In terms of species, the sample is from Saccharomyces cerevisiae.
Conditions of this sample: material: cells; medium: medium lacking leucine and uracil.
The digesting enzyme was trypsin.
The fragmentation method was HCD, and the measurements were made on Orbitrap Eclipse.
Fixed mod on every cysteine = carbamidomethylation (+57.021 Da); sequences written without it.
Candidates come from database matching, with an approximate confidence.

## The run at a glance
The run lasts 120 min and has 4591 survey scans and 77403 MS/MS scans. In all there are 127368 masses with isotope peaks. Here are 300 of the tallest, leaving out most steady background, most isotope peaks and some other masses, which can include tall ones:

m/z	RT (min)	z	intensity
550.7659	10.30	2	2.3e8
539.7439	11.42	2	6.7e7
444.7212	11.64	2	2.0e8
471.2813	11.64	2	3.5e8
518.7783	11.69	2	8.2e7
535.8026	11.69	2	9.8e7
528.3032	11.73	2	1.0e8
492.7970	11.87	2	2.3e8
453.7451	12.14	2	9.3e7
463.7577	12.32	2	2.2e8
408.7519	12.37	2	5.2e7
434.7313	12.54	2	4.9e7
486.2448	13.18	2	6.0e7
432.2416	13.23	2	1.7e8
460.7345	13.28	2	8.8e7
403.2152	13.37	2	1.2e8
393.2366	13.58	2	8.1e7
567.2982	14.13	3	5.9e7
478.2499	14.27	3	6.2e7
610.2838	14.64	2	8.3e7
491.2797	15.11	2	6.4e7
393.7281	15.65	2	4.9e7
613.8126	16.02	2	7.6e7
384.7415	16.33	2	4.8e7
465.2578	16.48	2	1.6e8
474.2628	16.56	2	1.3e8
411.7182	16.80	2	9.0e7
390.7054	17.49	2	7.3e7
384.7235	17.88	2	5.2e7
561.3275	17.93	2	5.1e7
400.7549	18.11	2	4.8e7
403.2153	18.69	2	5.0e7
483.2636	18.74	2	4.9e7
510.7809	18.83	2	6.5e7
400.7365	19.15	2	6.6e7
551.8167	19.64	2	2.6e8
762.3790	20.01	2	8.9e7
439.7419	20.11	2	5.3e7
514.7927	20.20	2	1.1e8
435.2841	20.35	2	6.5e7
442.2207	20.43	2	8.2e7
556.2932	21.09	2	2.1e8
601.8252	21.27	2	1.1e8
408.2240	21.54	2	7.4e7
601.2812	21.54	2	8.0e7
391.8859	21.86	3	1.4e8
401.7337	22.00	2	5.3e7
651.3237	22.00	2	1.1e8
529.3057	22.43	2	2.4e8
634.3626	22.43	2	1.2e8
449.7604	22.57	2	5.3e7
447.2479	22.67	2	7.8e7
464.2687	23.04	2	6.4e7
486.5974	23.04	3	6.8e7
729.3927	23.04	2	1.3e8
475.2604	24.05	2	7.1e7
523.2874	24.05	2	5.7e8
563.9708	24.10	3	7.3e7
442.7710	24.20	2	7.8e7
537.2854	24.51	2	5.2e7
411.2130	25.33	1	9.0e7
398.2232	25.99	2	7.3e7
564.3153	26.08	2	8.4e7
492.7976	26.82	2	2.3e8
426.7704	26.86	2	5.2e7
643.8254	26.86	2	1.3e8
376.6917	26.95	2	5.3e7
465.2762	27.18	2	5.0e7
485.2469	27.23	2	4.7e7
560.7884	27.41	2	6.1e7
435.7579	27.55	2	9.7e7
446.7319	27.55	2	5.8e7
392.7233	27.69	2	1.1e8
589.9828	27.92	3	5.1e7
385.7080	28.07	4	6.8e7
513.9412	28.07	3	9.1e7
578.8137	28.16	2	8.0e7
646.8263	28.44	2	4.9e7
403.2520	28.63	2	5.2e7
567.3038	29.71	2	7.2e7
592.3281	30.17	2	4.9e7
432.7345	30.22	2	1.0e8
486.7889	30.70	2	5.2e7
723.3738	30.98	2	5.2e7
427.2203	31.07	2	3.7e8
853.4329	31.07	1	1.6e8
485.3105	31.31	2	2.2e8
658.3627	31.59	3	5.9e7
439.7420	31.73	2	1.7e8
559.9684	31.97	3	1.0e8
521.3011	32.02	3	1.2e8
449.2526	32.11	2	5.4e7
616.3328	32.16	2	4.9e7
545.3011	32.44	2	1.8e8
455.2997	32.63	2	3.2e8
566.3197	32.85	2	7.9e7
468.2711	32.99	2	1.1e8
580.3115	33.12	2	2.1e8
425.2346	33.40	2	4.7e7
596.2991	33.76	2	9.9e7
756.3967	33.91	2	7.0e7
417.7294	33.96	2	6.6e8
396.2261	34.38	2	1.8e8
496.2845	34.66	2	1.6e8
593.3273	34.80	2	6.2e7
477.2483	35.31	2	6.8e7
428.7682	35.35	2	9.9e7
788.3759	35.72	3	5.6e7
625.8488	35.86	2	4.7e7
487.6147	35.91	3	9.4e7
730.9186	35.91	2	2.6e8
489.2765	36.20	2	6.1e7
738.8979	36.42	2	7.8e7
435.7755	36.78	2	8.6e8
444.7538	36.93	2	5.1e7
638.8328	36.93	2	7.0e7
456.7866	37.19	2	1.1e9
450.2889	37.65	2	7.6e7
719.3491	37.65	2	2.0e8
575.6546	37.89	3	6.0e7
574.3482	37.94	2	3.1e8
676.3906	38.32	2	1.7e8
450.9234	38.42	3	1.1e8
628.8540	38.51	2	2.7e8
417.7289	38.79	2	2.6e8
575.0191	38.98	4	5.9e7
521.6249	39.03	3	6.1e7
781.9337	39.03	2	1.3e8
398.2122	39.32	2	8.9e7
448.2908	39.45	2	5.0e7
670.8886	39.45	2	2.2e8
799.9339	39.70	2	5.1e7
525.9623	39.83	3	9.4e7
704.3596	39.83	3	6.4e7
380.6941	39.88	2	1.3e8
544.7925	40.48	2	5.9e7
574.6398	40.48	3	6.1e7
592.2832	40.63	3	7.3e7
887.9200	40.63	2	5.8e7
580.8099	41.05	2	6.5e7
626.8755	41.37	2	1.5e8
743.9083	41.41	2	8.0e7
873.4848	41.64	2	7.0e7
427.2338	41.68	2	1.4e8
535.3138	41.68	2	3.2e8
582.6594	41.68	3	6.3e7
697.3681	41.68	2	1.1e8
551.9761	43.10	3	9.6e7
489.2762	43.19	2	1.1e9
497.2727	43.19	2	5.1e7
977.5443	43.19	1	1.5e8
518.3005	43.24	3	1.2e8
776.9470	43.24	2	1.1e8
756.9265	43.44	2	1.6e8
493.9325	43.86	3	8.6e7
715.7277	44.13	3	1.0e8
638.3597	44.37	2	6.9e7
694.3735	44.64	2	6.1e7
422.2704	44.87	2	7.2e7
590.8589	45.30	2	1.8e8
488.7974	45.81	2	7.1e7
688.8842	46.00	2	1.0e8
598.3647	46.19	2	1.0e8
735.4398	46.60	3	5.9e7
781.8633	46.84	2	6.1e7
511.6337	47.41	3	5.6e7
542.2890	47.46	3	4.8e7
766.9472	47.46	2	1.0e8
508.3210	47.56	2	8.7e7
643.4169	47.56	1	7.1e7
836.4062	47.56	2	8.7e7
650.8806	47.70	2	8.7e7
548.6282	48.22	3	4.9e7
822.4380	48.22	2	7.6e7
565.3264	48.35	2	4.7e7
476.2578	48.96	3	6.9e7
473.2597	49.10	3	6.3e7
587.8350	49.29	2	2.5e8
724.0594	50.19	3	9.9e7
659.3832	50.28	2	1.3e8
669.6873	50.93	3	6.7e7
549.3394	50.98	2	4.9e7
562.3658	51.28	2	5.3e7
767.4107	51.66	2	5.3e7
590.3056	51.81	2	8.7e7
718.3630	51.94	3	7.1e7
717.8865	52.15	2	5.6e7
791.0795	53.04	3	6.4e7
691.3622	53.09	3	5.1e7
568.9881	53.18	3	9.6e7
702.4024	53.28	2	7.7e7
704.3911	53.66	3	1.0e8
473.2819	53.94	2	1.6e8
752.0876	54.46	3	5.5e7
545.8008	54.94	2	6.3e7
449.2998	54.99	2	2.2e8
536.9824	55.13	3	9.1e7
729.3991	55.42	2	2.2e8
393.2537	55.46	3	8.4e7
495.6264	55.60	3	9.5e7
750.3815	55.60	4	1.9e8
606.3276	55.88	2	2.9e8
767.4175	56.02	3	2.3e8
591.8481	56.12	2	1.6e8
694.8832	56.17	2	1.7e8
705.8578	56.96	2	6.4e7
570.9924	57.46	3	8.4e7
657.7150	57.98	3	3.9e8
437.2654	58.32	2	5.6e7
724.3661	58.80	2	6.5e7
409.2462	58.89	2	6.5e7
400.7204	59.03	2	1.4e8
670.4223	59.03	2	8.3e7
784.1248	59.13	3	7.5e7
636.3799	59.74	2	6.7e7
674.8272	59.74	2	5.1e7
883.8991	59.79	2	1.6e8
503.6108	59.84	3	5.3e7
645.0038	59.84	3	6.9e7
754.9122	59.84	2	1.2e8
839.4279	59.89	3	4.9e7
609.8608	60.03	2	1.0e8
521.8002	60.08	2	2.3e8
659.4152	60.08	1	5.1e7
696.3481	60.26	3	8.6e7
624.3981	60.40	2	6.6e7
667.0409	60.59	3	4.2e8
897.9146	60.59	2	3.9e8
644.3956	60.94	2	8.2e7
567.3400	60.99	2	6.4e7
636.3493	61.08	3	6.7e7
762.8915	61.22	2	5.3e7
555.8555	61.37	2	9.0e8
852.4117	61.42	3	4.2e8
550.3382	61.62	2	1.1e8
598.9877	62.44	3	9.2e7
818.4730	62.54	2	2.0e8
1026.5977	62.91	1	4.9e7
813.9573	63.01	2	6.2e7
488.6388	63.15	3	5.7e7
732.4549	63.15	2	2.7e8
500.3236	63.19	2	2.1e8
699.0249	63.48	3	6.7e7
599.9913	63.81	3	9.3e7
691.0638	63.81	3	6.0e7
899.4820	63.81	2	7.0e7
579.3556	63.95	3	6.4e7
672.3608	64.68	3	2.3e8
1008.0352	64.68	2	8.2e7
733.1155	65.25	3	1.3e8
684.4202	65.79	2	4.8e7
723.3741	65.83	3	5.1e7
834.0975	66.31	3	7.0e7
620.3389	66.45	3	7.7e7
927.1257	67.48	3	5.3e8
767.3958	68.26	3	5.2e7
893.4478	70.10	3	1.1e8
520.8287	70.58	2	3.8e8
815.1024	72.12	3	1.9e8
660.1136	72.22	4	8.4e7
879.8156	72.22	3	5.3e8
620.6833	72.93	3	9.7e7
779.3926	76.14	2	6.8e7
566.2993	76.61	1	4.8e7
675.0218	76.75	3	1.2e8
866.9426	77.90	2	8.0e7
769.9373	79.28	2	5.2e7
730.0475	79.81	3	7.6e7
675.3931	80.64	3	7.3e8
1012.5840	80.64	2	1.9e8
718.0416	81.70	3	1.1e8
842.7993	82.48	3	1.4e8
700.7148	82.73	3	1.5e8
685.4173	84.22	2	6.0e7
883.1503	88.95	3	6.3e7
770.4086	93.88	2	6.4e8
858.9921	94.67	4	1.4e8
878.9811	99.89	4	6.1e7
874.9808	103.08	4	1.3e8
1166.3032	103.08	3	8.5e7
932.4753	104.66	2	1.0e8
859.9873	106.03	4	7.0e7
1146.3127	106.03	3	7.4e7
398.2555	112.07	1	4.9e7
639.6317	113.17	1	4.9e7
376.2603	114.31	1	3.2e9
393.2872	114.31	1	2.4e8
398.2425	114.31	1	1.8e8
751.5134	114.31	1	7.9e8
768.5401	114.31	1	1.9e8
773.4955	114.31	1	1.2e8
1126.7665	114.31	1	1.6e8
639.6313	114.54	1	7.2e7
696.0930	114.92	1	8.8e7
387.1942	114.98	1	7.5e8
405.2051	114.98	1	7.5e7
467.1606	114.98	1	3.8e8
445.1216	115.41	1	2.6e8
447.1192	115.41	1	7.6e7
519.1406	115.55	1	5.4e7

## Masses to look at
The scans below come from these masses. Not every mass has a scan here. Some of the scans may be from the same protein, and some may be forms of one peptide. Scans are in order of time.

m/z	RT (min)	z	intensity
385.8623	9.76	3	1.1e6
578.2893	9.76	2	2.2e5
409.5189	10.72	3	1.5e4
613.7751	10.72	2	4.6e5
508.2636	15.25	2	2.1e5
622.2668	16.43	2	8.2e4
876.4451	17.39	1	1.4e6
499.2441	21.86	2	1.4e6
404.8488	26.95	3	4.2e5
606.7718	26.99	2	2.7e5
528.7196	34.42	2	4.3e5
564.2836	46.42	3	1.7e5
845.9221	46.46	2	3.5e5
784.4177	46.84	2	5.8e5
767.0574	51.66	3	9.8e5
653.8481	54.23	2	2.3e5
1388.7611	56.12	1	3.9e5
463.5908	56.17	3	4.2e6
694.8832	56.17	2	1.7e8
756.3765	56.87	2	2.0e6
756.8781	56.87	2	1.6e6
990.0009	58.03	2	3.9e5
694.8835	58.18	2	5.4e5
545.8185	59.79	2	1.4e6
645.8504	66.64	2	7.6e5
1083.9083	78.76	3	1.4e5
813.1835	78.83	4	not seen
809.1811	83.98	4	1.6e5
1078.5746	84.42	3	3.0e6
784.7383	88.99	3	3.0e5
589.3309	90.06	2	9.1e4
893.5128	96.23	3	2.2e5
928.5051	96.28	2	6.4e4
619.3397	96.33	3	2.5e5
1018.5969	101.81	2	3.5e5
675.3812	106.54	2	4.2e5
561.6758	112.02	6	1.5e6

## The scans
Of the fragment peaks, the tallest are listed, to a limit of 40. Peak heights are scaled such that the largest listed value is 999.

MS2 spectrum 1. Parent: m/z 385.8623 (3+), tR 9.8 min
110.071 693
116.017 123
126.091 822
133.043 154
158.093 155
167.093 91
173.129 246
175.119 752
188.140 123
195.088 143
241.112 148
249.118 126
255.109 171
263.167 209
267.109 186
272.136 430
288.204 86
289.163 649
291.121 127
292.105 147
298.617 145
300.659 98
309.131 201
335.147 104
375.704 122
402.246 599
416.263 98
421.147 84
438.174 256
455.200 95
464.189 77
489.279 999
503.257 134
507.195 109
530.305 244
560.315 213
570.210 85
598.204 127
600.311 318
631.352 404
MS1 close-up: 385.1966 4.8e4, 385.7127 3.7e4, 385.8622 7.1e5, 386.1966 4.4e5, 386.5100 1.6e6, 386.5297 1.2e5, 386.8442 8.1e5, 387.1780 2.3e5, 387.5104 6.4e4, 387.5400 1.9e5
Best match: K(+42.01)CGHTNQLR
Reliability: almost certain, 99%
From: Ubiquitin-ribosomal protein eL40A fusion protein (RPL40A, P0CH08)
Marked peaks:
175.119: y_1+
288.204: y_2+
416.263: y_3+
530.305: y_4+
631.352: y_5+
158.093: y_1-NH3+
375.704: y_6-H2O++
110.071: H immonium
126.091: K(ac)-NH3 immonium
133.043: C(cam) immonium

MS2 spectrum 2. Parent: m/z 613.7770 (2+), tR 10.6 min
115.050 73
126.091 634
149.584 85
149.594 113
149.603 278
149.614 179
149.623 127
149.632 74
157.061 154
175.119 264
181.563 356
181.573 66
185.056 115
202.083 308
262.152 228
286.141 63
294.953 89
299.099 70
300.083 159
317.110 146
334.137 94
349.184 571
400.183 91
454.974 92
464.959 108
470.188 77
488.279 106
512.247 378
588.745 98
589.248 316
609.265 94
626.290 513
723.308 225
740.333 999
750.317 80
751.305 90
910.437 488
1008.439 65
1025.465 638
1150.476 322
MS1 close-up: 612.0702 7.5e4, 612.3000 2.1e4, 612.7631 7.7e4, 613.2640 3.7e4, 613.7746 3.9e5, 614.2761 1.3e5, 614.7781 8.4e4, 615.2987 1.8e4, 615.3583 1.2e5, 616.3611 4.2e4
Best match: SNDK(+42.01)NNYSSR
Reliability: almost certain, 99%
From: ATP-dependent RNA helicase MSS116, mitochondrial (MSS116, P15424)
Marked peaks:
175.119: y_1+
262.152: y_2+
349.184: y_3+
512.247: y_4+
626.290: y_5+
740.333: y_6+
910.437: y_7+
1025.465: y_8+
202.083: b_2+
317.110: b_3+
609.265: y_5-NH3+
723.308: y_6-NH3+
1008.439: y_8-NH3+
185.056: b_2-NH3+
299.099: b_3-H2O+
300.083: b_3-NH3+
470.188: b_4-NH3+
286.141: internal DK(+42.01)
400.183: internal NDK(+42.01)
126.091: K(ac)-NH3 immonium

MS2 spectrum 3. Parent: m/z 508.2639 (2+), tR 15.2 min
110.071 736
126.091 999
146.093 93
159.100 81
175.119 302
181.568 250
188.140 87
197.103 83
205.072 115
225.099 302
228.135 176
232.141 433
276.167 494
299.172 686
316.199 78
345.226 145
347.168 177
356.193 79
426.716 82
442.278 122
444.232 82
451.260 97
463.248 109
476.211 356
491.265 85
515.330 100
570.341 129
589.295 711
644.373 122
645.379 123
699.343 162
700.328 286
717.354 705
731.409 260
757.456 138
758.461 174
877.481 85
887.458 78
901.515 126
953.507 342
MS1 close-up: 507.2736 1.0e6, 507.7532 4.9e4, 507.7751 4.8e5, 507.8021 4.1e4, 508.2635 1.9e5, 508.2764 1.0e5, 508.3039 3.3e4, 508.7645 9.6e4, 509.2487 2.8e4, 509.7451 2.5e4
Best match: AGK(+42.01)QLEDGR
Reliability: almost certain, 99%
From: Ubiquitin-ribosomal protein eL40A fusion protein (RPL40A, P0CH08) (or a close relative)
Marked peaks:
175.119: y_1+
232.141: y_2+
347.168: y_3+
476.211: y_4+
589.295: y_5+
717.354: y_6+
887.458: y_7+
444.232: y_7++
299.172: b_3+
699.343: y_6-H2O+
700.328: y_6-NH3+
228.135: internal GK(+42.01)
356.193: internal GK(+42.01)Q
126.091: K(ac)-NH3 immonium

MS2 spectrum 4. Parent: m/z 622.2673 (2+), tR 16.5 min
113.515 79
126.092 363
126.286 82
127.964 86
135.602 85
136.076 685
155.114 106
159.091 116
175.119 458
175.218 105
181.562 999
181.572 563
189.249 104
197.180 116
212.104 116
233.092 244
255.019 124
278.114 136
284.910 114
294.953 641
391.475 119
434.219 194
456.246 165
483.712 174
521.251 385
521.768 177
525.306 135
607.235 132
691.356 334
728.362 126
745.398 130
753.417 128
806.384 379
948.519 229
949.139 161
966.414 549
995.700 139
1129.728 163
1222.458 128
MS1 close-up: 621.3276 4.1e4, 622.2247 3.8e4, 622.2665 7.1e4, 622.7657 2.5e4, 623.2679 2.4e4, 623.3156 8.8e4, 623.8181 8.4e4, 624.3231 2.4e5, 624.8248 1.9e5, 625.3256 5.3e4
Best match: YNCDK(+42.01)SVCR
Reliability: almost certain, 99%
From: Ubiquitin-ribosomal protein eL40A fusion protein (RPL40A, P0CH08)
Marked peaks:
175.119: y_1+
434.219: y_3+
521.251: y_4+
691.356: y_5+
806.384: y_6+
966.414: y_7+
483.712: y_7++
278.114: b_2+
126.092: K(ac)-NH3 immonium
136.076: Y immonium

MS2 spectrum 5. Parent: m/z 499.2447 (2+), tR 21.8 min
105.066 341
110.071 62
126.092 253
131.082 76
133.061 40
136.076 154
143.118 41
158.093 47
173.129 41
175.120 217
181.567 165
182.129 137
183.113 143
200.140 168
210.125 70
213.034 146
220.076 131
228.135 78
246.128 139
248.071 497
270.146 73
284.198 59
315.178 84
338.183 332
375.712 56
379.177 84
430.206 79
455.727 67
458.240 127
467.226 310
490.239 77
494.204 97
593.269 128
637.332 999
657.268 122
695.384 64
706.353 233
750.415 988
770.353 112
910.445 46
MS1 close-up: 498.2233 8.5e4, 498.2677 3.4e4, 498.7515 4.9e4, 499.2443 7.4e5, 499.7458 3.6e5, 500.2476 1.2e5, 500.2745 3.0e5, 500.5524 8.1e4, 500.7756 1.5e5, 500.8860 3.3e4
Best match: SCIK(+42.01)EYR
Reliability: almost certain, 99%
From: ATP-dependent RNA helicase MSS116, mitochondrial (MSS116, P15424)
Marked peaks:
175.120: y_1+
338.183: y_2+
467.226: y_3+
637.332: y_4+
750.415: y_5+
375.712: y_5++
910.445: y_6+
455.727: y_6++
248.071: b_2+
158.093: y_1-NH3+
220.076: a_2+
490.239: parent-H2O++
284.198: internal IK(+42.01)
126.092: K(ac)-NH3 immonium
136.076: Y immonium
143.118: K(ac) immonium

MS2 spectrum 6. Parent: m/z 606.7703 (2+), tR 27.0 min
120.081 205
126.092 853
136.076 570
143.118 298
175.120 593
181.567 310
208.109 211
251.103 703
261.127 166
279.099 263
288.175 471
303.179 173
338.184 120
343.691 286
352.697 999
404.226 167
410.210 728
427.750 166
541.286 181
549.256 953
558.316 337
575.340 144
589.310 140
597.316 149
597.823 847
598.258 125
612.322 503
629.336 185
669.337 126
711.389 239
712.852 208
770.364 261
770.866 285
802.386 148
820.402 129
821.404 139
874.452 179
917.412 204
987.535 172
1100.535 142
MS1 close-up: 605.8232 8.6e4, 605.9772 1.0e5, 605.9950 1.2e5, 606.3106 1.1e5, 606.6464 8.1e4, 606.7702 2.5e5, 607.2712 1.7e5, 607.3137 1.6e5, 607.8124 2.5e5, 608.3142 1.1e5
Best match: DYDDEPFRR
Reliability: almost certain, 99%
From: ATP-dependent RNA helicase MSS116, mitochondrial (MSS116, P15424)
Marked peaks:
175.120: y_1+
575.340: y_4+
288.175: y_4++
352.697: y_5++
410.210: y_6++
549.256: y_8++
279.099: b_2+
558.316: y_4-NH3+
343.691: y_5-H2O++
802.386: y_6-NH3+
917.412: y_7-NH3+
251.103: a_2+
598.258: parent-NH3++
120.081: F immonium
136.076: Y immonium

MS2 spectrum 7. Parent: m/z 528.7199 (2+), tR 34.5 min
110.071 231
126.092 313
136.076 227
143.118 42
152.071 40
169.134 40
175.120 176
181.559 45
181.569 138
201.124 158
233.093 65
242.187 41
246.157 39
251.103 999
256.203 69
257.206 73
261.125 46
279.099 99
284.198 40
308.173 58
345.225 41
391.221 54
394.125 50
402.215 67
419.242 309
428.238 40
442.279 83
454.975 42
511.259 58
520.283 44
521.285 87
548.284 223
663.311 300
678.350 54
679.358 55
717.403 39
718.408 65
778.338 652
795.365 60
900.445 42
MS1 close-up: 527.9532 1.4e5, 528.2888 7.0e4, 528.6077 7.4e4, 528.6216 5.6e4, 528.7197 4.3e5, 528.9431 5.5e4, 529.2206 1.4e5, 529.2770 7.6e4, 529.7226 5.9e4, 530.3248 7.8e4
Against scan 6, this peptide measures about 156.10 Da lighter. Recurring here: that scan's b_2+ and y_1+. Shifted by that mass: scan 6's y_4+ to 419.242 (y_3+ here).
Best match: DYDDEPFR
Reliability: almost certain, 99%
From: ATP-dependent RNA helicase MSS116, mitochondrial (MSS116, P15424)
Marked peaks:
175.120: y_1+
419.242: y_3+
548.284: y_4+
663.311: y_5+
778.338: y_6+
279.099: b_2+
394.125: b_3+
402.215: y_3-NH3+
251.103: a_2+
136.076: Y immonium

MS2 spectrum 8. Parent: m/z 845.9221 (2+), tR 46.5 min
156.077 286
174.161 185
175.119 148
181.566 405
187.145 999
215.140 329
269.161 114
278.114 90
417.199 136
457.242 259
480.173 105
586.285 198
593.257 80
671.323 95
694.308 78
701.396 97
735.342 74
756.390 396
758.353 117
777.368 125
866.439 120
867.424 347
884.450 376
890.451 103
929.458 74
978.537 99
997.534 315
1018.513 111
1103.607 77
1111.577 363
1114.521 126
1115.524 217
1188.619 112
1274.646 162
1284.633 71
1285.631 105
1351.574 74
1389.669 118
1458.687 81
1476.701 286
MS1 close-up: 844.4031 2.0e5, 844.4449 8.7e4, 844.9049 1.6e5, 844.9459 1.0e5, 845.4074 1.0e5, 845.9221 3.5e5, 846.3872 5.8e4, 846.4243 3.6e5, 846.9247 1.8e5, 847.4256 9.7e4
Best match: TLSDYNIQK(+42.01)ESTLH
Reliability: almost certain, 99%
From: Ubiquitin-ribosomal protein eL40A fusion protein (RPL40A, P0CH08) (or a close relative)
Marked peaks:
156.077: y_1+
269.161: y_2+
457.242: y_4+
586.285: y_5+
756.390: y_6+
884.450: y_7+
997.534: y_8+
1111.577: y_9+
1274.646: y_10+
1389.669: y_11+
1476.701: y_12+
215.140: b_2+
417.199: b_4+
694.308: b_6+
866.439: y_7-H2O+
867.424: y_7-NH3+
1458.687: y_12-H2O+
187.145: a_2+
278.114: internal YN
480.173: internal SDYN

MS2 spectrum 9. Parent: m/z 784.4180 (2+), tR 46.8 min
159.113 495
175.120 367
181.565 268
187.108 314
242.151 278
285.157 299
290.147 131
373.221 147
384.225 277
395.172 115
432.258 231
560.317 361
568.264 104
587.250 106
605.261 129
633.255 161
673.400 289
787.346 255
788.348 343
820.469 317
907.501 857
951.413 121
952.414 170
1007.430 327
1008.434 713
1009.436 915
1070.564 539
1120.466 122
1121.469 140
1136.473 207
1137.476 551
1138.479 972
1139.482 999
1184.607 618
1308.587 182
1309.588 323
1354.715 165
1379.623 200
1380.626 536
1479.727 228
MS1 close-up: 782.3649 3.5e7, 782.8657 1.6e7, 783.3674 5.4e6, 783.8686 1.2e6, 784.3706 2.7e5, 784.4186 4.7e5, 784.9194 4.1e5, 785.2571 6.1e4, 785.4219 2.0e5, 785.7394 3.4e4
Best match: VNK(+42.01)NYSFIQSK(+42.01)R
Reliability: highly likely, 90%
From: Uncharacterized membrane protein YGR026W (YGR026W, P53217)
Marked peaks:
175.120: y_1+
432.258: y_3+
560.317: y_4+
673.400: y_5+
820.469: y_6+
907.501: y_7+
1070.564: y_8+
1184.607: y_9+
1354.715: y_10+
384.225: b_3+

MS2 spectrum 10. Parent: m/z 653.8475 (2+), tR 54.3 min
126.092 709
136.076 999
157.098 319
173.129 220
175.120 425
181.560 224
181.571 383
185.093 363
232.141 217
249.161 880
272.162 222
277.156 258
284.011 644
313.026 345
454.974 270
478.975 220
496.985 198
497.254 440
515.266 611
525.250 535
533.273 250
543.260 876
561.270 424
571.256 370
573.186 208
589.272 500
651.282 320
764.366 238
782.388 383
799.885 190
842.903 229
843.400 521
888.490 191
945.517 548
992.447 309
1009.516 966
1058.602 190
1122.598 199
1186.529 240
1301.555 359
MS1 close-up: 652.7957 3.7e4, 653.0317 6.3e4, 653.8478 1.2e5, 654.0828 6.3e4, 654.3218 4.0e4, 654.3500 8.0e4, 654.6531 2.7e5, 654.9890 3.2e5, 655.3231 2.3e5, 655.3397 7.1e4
Best match: SPIGK(+42.01)AM(+15.99)FEIR
Reliability: highly likely, 90%
From: ATP-dependent RNA helicase MSS116, mitochondrial (MSS116, P15424)
Marked peaks:
175.120: y_1+
782.388: y_6+
1009.516: y_8+
1122.598: y_9+
185.093: b_2+
888.490: y_7-CH4SO+
945.517: y_8-CH4SO+
1058.602: y_9-CH4SO+
157.098: a_2+
126.092: K(ac)-NH3 immonium

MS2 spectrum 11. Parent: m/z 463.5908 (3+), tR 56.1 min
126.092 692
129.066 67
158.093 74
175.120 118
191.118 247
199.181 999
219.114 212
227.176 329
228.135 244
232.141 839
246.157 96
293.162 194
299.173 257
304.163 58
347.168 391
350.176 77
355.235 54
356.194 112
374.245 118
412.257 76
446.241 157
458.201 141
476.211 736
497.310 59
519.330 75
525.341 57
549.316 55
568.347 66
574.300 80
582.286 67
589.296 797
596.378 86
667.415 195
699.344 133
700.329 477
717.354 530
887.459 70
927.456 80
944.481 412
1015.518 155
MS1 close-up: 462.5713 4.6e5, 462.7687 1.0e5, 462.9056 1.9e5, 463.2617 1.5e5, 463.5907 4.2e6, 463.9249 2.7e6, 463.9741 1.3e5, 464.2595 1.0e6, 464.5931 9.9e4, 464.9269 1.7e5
Compared with scan 3, this peptide measures about 373.24 Da heavier. The peaks in common include scan 3's y_1+, y_2+, y_3+, y_4+, y_5+, y_6+ and y_7+.
Best match: LIFAGK(+42.01)QLEDGR
Reliability: almost certain, 99%
From: Ubiquitin-ribosomal protein eL40A fusion protein (RPL40A, P0CH08) (or a close relative)
Marked peaks:
175.120: y_1+
232.141: y_2+
347.168: y_3+
476.211: y_4+
589.296: y_5+
717.354: y_6+
887.459: y_7+
944.481: y_8+
1015.518: y_9+
227.176: b_2+
374.245: b_3+
158.093: y_1-NH3+
458.201: y_4-H2O+
699.344: y_6-H2O+
700.329: y_6-NH3+
350.176: y_6-H2O++
927.456: y_8-NH3+
199.181: a_2+
129.066: internal AG
191.118: internal FA-CO
219.114: internal FA
228.135: internal GK(+42.01)
299.173: internal K(+42.01)Q
356.194: internal GK(+42.01)Q
412.257: internal K(+42.01)QL
446.241: internal FAGK(+42.01)
126.092: K(ac)-NH3 immonium

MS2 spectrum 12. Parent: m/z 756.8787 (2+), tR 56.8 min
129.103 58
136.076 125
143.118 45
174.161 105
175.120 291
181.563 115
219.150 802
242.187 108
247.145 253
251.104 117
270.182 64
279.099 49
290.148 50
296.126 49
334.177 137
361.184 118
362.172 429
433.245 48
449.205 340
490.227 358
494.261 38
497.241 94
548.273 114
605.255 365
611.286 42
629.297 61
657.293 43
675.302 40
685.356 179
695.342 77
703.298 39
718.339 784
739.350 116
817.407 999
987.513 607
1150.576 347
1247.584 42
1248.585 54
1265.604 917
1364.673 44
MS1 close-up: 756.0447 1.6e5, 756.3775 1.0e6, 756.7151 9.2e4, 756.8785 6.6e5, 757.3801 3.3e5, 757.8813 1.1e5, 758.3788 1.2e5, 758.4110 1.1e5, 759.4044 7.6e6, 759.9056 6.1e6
Best match: FVDYK(+42.01)VLDEADR at M+1
Reliability: almost certain, 99%
From: ATP-dependent RNA helicase MSS116, mitochondrial (MSS116, P15424)
Marked peaks:
175.120: y_1+
290.148: y_2+
361.184: y_3+
490.227: y_4+
605.255: y_5+
718.339: y_6+
817.407: y_7+
987.513: y_8+
494.261: y_8++
1150.576: y_9+
1265.604: y_10+
1364.673: y_11+
247.145: b_2+
362.172: b_3+
695.342: b_5+
1247.584: y_10-H2O+
1248.585: y_10-NH3+
219.150: a_2+
334.177: a_3+
242.187: internal K(+42.01)V-CO
251.104: internal DY-CO
270.182: internal K(+42.01)V
279.099: internal DY
433.245: internal YK(+42.01)V
449.205: internal DYK(+42.01)
548.273: internal VDYK(+42.01)
136.076: Y immonium
143.118: K(ac) immonium

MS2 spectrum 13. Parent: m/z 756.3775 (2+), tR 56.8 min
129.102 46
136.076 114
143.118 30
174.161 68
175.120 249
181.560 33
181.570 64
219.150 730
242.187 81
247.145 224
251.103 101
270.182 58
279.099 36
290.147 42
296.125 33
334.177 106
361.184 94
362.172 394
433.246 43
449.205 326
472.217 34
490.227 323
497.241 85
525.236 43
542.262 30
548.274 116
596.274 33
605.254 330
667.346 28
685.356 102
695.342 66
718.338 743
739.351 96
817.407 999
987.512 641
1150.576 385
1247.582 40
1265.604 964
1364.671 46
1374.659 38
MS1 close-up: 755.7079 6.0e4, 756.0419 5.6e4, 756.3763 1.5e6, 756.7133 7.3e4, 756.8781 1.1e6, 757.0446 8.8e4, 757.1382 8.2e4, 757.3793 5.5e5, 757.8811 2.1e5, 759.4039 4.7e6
Best match: FVDYK(+42.01)VLDEADR
Reliability: almost certain, 99%
From: ATP-dependent RNA helicase MSS116, mitochondrial (MSS116, P15424)
Marked peaks:
175.120: y_1+
290.147: y_2+
361.184: y_3+
490.227: y_4+
605.254: y_5+
718.338: y_6+
817.407: y_7+
987.512: y_8+
1150.576: y_9+
1265.604: y_10+
1364.671: y_11+
247.145: b_2+
362.172: b_3+
525.236: b_4+
695.342: b_5+
472.217: y_4-H2O+
1247.582: y_10-H2O+
219.150: a_2+
334.177: a_3+
497.241: a_4+
667.346: a_5+
242.187: internal K(+42.01)V-CO
251.103: internal DY-CO
270.182: internal K(+42.01)V
279.099: internal DY
433.246: internal YK(+42.01)V
449.205: internal DYK(+42.01)
548.274: internal VDYK(+42.01)
136.076: Y immonium
143.118: K(ac) immonium

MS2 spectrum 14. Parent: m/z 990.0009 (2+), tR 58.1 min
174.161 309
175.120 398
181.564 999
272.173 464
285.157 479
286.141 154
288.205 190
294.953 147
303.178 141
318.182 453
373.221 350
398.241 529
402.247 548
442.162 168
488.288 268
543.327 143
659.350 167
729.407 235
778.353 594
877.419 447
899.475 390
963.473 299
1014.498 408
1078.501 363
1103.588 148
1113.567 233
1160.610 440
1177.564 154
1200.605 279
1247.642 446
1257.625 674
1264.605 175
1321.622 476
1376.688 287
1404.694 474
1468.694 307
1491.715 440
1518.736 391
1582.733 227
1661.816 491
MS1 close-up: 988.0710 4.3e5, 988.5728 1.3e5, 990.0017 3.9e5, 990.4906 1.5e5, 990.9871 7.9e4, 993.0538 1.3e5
Best match: FK(+42.01)K(+42.01)DESGILVCTDVGAR
Reliability: highly likely, 90%
From: ATP-dependent RNA helicase MSS116, mitochondrial (MSS116, P15424)
Marked peaks:
175.120: y_1+
303.178: y_3+
402.247: y_4+
778.353: y_7+
877.419: y_8+
1103.588: y_10+
1160.610: y_11+
1247.642: y_12+
1376.688: y_13+
1491.715: y_14+
1661.816: y_15+
318.182: b_2+
488.288: b_3+

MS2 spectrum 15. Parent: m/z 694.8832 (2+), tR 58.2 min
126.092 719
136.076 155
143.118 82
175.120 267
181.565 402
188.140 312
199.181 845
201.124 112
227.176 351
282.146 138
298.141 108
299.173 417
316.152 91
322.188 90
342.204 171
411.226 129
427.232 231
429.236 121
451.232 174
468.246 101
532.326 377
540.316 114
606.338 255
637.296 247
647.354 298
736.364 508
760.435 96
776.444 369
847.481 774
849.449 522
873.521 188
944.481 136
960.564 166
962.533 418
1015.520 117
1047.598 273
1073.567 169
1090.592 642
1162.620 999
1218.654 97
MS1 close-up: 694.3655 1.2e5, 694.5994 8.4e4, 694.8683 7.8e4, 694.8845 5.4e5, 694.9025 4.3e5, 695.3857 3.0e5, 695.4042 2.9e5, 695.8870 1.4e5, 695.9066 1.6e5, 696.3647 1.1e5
Same neutral mass as scan 11, at another charge, but 2 min later. The peaks in common include that scan's b_2+, y_1+, y_8+ and y_9+.
Best match: LIFAGK(+42.01)QLEDGR
Reliability: highly likely, 90%
From: Ubiquitin-ribosomal protein eL40A fusion protein (RPL40A, P0CH08) (or a close relative)
Marked peaks:
175.120: y_1+
944.481: y_8+
1015.520: y_9+
227.176: b_2+
199.181: a_2+
126.092: K(ac)-NH3 immonium
143.118: K(ac) immonium

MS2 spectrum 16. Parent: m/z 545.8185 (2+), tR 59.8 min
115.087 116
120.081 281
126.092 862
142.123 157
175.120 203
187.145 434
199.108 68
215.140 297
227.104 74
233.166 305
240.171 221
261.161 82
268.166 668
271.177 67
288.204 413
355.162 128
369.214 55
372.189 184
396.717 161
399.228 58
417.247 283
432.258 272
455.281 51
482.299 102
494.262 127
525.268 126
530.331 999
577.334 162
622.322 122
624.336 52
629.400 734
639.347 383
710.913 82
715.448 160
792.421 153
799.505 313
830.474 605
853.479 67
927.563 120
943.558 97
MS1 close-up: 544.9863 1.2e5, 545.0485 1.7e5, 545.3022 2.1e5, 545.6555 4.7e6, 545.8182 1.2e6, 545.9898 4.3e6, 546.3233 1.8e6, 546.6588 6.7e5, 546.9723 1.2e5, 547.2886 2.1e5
Best match: FLDK(+42.01)LGLSR
Reliability: almost certain, 99%
From: ATP-dependent RNA helicase MSS116, mitochondrial (MSS116, P15424)
Marked peaks:
175.120: y_1+
432.258: y_4+
715.448: y_6+
830.474: y_7+
943.558: y_8+
261.161: b_2+
233.166: a_2+
120.081: F immonium
126.092: K(ac)-NH3 immonium

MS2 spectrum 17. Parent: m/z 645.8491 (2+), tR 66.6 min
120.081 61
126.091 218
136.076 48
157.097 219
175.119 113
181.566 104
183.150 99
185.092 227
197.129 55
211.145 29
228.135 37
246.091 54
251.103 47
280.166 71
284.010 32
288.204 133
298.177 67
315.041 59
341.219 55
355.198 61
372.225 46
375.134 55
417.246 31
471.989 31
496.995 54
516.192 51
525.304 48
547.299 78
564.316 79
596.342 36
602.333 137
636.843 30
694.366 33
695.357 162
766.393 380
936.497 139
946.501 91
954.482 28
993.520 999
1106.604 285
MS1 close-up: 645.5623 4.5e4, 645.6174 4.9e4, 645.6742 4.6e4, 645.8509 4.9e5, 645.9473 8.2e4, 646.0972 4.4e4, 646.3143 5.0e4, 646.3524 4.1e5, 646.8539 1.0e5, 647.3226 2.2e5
Relative to scan 10, this peptide measures about 16.00 Da lighter. Recurring here: scan 10's b_2+ and y_1+. Shifted by that mass: scan 10's y_6+ to 766.393, y_8+ to 993.520, y_9+ to 1106.604.
Best match: SPIGK(+42.01)AMFEIR
Reliability: almost certain, 99%
From: ATP-dependent RNA helicase MSS116, mitochondrial (MSS116, P15424)
Marked peaks:
175.119: y_1+
288.204: y_2+
417.246: y_3+
564.316: y_4+
695.357: y_5+
766.393: y_6+
936.497: y_7+
993.520: y_8+
1106.604: y_9+
602.333: y_10++
185.092: b_2+
298.177: b_3+
355.198: b_4+
525.304: b_5+
596.342: b_6+
280.166: b_3-H2O+
157.097: a_2+
636.843: parent-H2O++
183.150: internal PI-CO
211.145: internal PI
228.135: internal GK(+42.01)
341.219: internal IGK(+42.01)
120.081: F immonium
126.091: K(ac)-NH3 immonium

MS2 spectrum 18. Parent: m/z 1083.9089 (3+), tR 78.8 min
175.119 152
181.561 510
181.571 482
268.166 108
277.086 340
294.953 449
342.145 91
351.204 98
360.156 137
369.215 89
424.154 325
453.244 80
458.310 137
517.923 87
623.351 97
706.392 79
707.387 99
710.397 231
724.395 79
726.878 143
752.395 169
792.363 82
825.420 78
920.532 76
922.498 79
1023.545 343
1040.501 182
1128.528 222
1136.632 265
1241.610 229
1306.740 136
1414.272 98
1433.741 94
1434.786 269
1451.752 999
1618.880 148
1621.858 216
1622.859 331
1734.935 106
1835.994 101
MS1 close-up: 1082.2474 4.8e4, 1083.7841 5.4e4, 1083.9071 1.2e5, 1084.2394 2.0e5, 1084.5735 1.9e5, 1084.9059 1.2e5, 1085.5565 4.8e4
Best match: M(+15.99)EFPGLTPVQQK(+42.01)TIK(+42.01)PILSSEDHDVIAR
Reliability: less likely, 35%
From: ATP-dependent RNA helicase MSS116, mitochondrial (MSS116, P15424), if the peptide is right
Marked peaks:
175.119: y_1+
458.310: y_4+
710.397: y_6+
825.420: y_7+
1128.528: y_10+
1241.610: y_11+
1451.752: y_13+
1621.858: y_14+
1734.935: y_15+
1835.994: y_16+
277.086: b_2+
424.154: b_3+
792.363: b_7+
1433.741: y_13-H2O+
360.156: b_3-CH4SO+
268.166: internal K(+42.01)P
369.215: internal PGLT
453.244: internal PVQQ
623.351: internal PVQQK(+42.01)
1622.859: y_14+ M+1

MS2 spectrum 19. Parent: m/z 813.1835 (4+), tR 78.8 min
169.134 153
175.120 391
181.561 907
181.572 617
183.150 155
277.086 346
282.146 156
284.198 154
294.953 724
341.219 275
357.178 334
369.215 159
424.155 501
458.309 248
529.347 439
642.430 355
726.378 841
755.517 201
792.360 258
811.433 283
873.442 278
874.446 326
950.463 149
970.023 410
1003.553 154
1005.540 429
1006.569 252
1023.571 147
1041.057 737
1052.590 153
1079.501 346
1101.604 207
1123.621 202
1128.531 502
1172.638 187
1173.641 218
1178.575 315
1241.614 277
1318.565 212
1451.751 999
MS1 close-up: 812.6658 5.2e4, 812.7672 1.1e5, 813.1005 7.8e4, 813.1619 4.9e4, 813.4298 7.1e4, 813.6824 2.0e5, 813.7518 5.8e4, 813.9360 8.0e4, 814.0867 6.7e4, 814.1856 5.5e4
Best match: M(+15.99)EFPGLTPVQQK(+42.01)TIK(+42.01)PILSSEDHDVIAR
Reliability: about even, 40%
From: ATP-dependent RNA helicase MSS116, mitochondrial (MSS116, P15424), if the peptide is right
Marked peaks:
175.120: y_1+
458.309: y_4+
1128.531: y_10+
1241.614: y_11+
1451.751: y_13+
726.378: y_13++
811.433: y_14++
1003.553: y_17++
277.086: b_2+
424.155: b_3+
792.360: b_7+
1172.638: y_20-NH3++
1052.590: b_18-H2O++
284.198: internal VIA
369.215: internal PGLT

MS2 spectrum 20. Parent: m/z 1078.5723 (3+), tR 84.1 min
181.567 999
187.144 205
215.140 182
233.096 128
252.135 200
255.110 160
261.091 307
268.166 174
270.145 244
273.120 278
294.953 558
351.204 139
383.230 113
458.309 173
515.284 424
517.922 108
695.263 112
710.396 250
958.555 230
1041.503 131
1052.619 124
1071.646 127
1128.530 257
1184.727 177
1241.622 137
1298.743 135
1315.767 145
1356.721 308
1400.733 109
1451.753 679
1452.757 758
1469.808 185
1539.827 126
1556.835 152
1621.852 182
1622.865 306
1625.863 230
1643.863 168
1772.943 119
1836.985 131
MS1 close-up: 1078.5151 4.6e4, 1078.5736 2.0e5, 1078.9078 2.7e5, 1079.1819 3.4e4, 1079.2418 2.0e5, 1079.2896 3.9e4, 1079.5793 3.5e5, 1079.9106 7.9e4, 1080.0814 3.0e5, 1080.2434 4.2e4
Best match: MEFPGLTPVQQK(+42.01)TIK(+42.01)PILSSEDHDVIAR
Reliability: less likely, 30%
From: ATP-dependent RNA helicase MSS116, mitochondrial (MSS116, P15424), if the peptide is right
Marked peaks:
458.309: y_4+
710.396: y_6+
1041.503: y_9+
1128.530: y_10+
1241.622: y_11+
1451.753: y_13+
1621.852: y_14+
261.091: b_2+
233.096: a_2+
268.166: internal PGL
1452.757: y_13+ M+1
1622.865: y_14+ M+1

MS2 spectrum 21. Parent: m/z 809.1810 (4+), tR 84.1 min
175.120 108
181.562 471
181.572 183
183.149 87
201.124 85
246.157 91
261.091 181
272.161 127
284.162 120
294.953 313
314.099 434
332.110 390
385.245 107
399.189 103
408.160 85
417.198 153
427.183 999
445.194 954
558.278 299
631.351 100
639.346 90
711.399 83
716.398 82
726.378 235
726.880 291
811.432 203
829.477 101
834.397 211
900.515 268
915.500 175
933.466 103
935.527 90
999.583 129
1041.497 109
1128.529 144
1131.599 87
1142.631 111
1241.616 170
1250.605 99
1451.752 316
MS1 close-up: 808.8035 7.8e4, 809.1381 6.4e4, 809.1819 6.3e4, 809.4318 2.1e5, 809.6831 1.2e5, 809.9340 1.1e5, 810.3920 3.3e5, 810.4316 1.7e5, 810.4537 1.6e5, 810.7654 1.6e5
Best match: MEFPGLTPVQQK(+42.01)TIK(+42.01)PILSSEDHDVIAR
Reliability: less likely, 35%
From: ATP-dependent RNA helicase MSS116, mitochondrial (MSS116, P15424), if the peptide is right
Marked peaks:
175.120: y_1+
246.157: y_2+
1041.497: y_9+
1128.529: y_10+
1241.616: y_11+
1451.752: y_13+
726.378: y_13++
811.432: y_14++
261.091: b_2+
408.160: b_3+
272.161: internal GLT
314.099: internal SED-H2O
332.110: internal SED
385.245: internal K(+42.01)TI
417.198: internal LSSE
726.880: y_13++ M+1

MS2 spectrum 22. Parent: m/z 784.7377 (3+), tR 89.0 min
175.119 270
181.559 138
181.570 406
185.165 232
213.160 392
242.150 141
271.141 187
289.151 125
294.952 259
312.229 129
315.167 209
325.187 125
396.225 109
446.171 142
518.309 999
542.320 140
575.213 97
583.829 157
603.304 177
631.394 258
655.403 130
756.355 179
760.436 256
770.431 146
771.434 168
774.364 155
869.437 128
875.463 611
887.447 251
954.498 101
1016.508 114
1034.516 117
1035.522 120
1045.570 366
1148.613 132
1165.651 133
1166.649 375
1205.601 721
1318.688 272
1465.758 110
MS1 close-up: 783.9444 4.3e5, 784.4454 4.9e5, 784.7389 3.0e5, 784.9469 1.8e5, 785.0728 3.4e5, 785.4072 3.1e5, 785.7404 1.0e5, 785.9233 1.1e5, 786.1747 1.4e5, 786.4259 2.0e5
Best match: SGK(+42.01)EGSSVLFICK(+42.01)DELPFVR
Reliability: highly likely, 90%
From: ATP-dependent RNA helicase MSS116, mitochondrial (MSS116, P15424)
Marked peaks:
175.119: y_1+
518.309: y_4+
631.394: y_5+
760.436: y_6+
875.463: y_7+
1045.570: y_8+
1205.601: y_9+
603.304: y_9++
1318.688: y_10+
1465.758: y_11+
315.167: b_3+
774.364: b_8+
887.447: b_9+
1034.516: b_10+
756.355: b_8-H2O+
869.437: b_9-H2O+
1016.508: b_10-H2O+
185.165: internal VL-CO
213.160: internal VL
446.171: internal CK(+42.01)D
575.213: internal CK(+42.01)DE
1035.522: b_10+ M+1

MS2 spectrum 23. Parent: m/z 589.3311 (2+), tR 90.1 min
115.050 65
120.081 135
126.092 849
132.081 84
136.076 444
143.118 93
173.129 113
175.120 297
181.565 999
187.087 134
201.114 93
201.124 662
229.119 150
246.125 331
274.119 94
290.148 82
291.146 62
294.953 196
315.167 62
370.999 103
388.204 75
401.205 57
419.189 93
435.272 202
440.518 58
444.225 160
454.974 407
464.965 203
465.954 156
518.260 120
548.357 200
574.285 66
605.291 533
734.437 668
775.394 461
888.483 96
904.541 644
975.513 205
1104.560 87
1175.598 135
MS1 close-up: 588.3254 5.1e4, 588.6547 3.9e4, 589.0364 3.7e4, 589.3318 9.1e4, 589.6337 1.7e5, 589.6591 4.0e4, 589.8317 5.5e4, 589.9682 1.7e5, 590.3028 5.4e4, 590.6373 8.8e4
Best match: SWK(+42.01)WLFLR
Reliability: highly likely, 90%
From: Uncharacterized membrane protein YGR026W (YGR026W, P53217)
Marked peaks:
175.120: y_1+
435.272: y_3+
548.357: y_4+
734.437: y_5+
904.541: y_6+
274.119: b_2+
444.225: b_3+
246.125: a_2+
120.081: F immonium
126.092: K(ac)-NH3 immonium
143.118: K(ac) immonium

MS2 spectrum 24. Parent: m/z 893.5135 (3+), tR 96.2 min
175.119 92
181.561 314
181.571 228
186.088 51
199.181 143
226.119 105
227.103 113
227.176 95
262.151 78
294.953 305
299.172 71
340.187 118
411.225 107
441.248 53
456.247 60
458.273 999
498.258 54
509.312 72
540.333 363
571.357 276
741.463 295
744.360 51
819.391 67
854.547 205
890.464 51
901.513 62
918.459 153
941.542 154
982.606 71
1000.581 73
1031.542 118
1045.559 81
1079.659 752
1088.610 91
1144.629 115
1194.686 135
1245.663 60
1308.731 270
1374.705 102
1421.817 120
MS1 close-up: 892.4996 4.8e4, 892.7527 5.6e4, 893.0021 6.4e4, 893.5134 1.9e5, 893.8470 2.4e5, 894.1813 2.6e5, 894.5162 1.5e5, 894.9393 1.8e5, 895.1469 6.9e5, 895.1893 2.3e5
Best match: ILPEIASTYGVLLNDPQLK(+42.01)IPVSR
Reliability: almost certain, 99%
From: ATP-dependent RNA helicase MSS116, mitochondrial (MSS116, P15424)
Marked peaks:
175.119: y_1+
262.151: y_2+
458.273: y_4+
571.357: y_5+
741.463: y_6+
854.547: y_7+
982.606: y_8+
1079.659: y_9+
540.333: y_9++
1194.686: y_10+
1308.731: y_11+
1421.817: y_12+
227.176: b_2+
1045.559: b_10+
1144.629: b_11+
441.248: y_4-NH3+
199.181: a_2+
226.119: internal PQ
227.103: internal PE
340.187: internal LPE
411.225: internal PEIA
456.247: internal LLND
498.258: internal PEIAS
509.312: internal PQLK(+42.01)

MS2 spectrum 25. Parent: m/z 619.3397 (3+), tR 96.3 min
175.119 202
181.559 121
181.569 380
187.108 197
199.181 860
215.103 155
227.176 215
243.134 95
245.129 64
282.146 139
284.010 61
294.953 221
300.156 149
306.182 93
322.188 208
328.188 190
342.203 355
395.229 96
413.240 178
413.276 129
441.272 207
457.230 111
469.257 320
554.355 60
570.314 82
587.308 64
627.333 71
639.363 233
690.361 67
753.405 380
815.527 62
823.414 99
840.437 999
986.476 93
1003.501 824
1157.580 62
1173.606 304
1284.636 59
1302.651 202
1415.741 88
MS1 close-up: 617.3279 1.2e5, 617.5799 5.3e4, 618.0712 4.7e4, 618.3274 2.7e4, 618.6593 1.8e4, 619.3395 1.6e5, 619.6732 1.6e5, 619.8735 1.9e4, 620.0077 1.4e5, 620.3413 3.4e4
Best match: LIDVLEK(+42.01)YSNK(+42.01)FFR
Reliability: highly likely, 90%
From: ATP-dependent RNA helicase MSS116, mitochondrial (MSS116, P15424)
Marked peaks:
175.119: y_1+
322.188: y_2+
469.257: y_3+
639.363: y_4+
753.405: y_5+
840.437: y_6+
1003.501: y_7+
1173.606: y_8+
587.308: y_8++
1302.651: y_9+
1415.741: y_10+
227.176: b_2+
342.203: b_3+
441.272: b_4+
554.355: b_5+
823.414: y_6-NH3+
986.476: y_7-NH3+
1284.636: y_9-H2O+
199.181: a_2+
413.276: a_4+
187.108: internal DV-CO
215.103: internal DV
243.134: internal LE
282.146: internal EK(+42.01)-H2O
300.156: internal EK(+42.01)
328.188: internal IDV
395.229: internal LEK(+42.01)-H2O
413.240: internal LEK(+42.01)
457.230: internal DVLE

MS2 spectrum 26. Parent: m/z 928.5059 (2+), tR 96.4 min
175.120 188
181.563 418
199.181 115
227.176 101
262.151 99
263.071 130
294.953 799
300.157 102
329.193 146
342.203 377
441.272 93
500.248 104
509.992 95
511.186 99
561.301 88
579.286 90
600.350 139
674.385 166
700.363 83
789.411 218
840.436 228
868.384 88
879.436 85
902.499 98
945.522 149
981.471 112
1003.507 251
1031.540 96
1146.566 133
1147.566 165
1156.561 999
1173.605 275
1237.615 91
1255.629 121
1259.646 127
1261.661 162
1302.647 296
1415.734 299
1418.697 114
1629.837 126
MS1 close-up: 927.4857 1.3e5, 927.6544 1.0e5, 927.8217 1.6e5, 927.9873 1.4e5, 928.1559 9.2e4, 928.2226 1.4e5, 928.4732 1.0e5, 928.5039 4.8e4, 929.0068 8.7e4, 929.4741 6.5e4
The same neutral mass as scan 25, in a different charge state and at about the same time. The peaks in common include scan 25's b_3+, b_4+, y_1+, y_6+, y_7+, y_8+, y_9+ and y_10+.
Best match: LIDVLEK(+42.01)YSNK(+42.01)FFR
Reliability: highly likely, 90%
From: ATP-dependent RNA helicase MSS116, mitochondrial (MSS116, P15424)
Marked peaks:
175.120: y_1+
840.436: y_6+
1003.507: y_7+
1173.605: y_8+
1302.647: y_9+
1415.734: y_10+
1629.837: y_12+
227.176: b_2+
342.203: b_3+
441.272: b_4+
199.181: a_2+
300.157: internal EK(+42.01)

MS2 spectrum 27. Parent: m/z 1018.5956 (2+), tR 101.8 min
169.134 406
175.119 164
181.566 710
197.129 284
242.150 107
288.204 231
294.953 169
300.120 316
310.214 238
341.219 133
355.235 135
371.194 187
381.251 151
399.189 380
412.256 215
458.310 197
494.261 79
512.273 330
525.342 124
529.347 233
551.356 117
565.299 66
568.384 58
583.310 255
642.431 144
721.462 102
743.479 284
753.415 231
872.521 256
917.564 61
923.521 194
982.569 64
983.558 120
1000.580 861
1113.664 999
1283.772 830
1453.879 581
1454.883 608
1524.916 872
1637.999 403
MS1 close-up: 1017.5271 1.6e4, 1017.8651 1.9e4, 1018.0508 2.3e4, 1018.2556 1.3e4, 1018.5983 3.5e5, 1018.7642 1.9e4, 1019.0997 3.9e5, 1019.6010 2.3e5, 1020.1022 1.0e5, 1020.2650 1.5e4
Best match: AVIVAPTRDLALQIEAEVK
Reliability: about even, 45%
From: ATP-dependent RNA helicase MSS116, mitochondrial (MSS116, P15424), if the peptide is right
Marked peaks:
1000.580: y_9+
1113.664: y_10+
551.356: b_6+
923.521: b_9+
982.569: y_9-H2O+
983.558: y_9-NH3+

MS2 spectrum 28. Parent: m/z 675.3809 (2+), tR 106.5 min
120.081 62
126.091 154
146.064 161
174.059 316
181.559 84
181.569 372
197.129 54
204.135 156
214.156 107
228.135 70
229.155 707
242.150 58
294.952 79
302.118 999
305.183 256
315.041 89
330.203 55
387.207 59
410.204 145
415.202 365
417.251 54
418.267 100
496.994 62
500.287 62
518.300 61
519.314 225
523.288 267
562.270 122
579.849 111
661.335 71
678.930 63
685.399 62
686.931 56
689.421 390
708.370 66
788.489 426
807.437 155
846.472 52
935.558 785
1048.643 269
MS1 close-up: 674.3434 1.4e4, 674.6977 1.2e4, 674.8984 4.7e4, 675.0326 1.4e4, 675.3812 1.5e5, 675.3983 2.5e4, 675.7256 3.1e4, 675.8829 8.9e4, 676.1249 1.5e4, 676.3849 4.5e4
Best match: (+42.01)-MQIFVK(+42.01)TLTGK
Reliability: almost certain, 99%
From: Ubiquitin-ribosomal protein eL40A fusion protein (RPL40A, P0CH08) (or a close relative)
Marked peaks:
204.135: y_2+
305.183: y_3+
418.267: y_4+
519.314: y_5+
689.421: y_6+
788.489: y_7+
935.558: y_8+
1048.643: y_9+
174.059: b_1+
302.118: b_2+
415.202: b_3+
562.270: b_4+
661.335: b_5+
523.288: b_8++
579.849: y_10-H2O++
146.064: a_1+
387.207: a_3+
214.156: internal QI-CO
242.150: internal QI
417.251: internal FVK(+42.01)
518.300: internal FVK(+42.01)T
120.081: F immonium
126.091: K(ac)-NH3 immonium

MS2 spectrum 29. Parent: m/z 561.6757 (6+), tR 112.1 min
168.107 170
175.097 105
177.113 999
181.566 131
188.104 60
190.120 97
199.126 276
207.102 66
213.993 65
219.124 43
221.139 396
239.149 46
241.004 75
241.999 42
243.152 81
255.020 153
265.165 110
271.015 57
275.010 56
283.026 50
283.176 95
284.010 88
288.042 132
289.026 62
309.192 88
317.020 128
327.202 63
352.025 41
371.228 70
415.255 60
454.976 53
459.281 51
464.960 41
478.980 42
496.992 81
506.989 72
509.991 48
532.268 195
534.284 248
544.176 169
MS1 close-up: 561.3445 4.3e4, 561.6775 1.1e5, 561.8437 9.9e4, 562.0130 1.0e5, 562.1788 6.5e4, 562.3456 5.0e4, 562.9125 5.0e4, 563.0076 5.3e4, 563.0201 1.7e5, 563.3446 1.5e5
Best match: no confident match

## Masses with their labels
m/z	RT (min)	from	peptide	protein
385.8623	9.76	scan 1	K(+42.01)CGHTNQLR	RPL40A
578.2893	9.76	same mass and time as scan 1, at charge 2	K(+42.01)CGHTNQLR	RPL40A
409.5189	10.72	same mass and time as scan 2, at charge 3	SNDK(+42.01)NNYSSR	MSS116
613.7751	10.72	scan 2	SNDK(+42.01)NNYSSR	MSS116
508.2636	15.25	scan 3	AGK(+42.01)QLEDGR	RPL40A (or a close relative)
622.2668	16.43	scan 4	YNCDK(+42.01)SVCR	RPL40A
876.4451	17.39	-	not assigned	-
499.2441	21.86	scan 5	SCIK(+42.01)EYR	MSS116
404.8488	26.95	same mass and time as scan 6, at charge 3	DYDDEPFRR	MSS116
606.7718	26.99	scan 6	DYDDEPFRR	MSS116
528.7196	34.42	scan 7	DYDDEPFR	MSS116
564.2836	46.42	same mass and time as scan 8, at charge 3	TLSDYNIQK(+42.01)ESTLH	RPL40A (or a close relative)
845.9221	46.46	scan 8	TLSDYNIQK(+42.01)ESTLH	RPL40A (or a close relative)
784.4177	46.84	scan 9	VNK(+42.01)NYSFIQSK(+42.01)R	YGR026W
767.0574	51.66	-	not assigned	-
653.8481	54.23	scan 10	SPIGK(+42.01)AM(+15.99)FEIR	MSS116
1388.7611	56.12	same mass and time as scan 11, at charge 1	LIFAGK(+42.01)QLEDGR	RPL40A (or a close relative)
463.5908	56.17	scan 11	LIFAGK(+42.01)QLEDGR	RPL40A (or a close relative)
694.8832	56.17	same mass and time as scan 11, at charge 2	LIFAGK(+42.01)QLEDGR	RPL40A (or a close relative)
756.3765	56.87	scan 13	FVDYK(+42.01)VLDEADR	MSS116
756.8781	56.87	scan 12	FVDYK(+42.01)VLDEADR at M+1	MSS116
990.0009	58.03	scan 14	FK(+42.01)K(+42.01)DESGILVCTDVGAR	MSS116
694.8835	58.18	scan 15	LIFAGK(+42.01)QLEDGR	RPL40A (or a close relative)
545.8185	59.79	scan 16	FLDK(+42.01)LGLSR	MSS116
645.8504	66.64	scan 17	SPIGK(+42.01)AMFEIR	MSS116
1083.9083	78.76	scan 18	M(+15.99)EFPGLTPVQQK(+42.01)TIK(+42.01)PILSSEDHDVIAR (only a guess)	MSS116, if the peptide is right
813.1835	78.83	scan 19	M(+15.99)EFPGLTPVQQK(+42.01)TIK(+42.01)PILSSEDHDVIAR (only a guess)	MSS116, if the peptide is right
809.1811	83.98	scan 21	MEFPGLTPVQQK(+42.01)TIK(+42.01)PILSSEDHDVIAR (only a guess)	MSS116, if the peptide is right
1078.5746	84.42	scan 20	MEFPGLTPVQQK(+42.01)TIK(+42.01)PILSSEDHDVIAR (only a guess)	MSS116, if the peptide is right
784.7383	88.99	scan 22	SGK(+42.01)EGSSVLFICK(+42.01)DELPFVR	MSS116
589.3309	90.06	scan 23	SWK(+42.01)WLFLR	YGR026W
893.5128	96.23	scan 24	ILPEIASTYGVLLNDPQLK(+42.01)IPVSR	MSS116
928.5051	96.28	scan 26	LIDVLEK(+42.01)YSNK(+42.01)FFR	MSS116
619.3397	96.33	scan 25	LIDVLEK(+42.01)YSNK(+42.01)FFR	MSS116
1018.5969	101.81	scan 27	AVIVAPTRDLALQIEAEVK (only a guess)	MSS116, if the peptide is right
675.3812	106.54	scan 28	(+42.01)-MQIFVK(+42.01)TLTGK	RPL40A (or a close relative)
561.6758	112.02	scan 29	not assigned	-

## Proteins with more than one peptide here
- Scans 1, 3, 4, 8, 11, 15 and 28: 6 peptides of Ubiquitin-ribosomal protein eL40A fusion protein (RPL40A, P0CH08). These scans cover residues 1-11, 43-68, 89-97 and 114-122 of its 128 residues. 4 of the peptides could also come from a close relative.
- Scans 2, 5, 6, 7, 10, 12, 13, 14, 16, 17, 22, 24, 25 and 26: 11 peptides of ATP-dependent RNA helicase MSS116, mitochondrial (MSS116, P15424). These scans cover residues 246-271, 422-438, 470-489, 539-545, 551-574, 576-595, 631-639 and 650-659 of its 664 residues. Scans 18, 19, 20, 21 and 27 may belong here too.
- Scans 9 and 23: 2 peptides of Uncharacterized membrane protein YGR026W (YGR026W, P53217). These scans cover residues 59-78 of its 278 residues.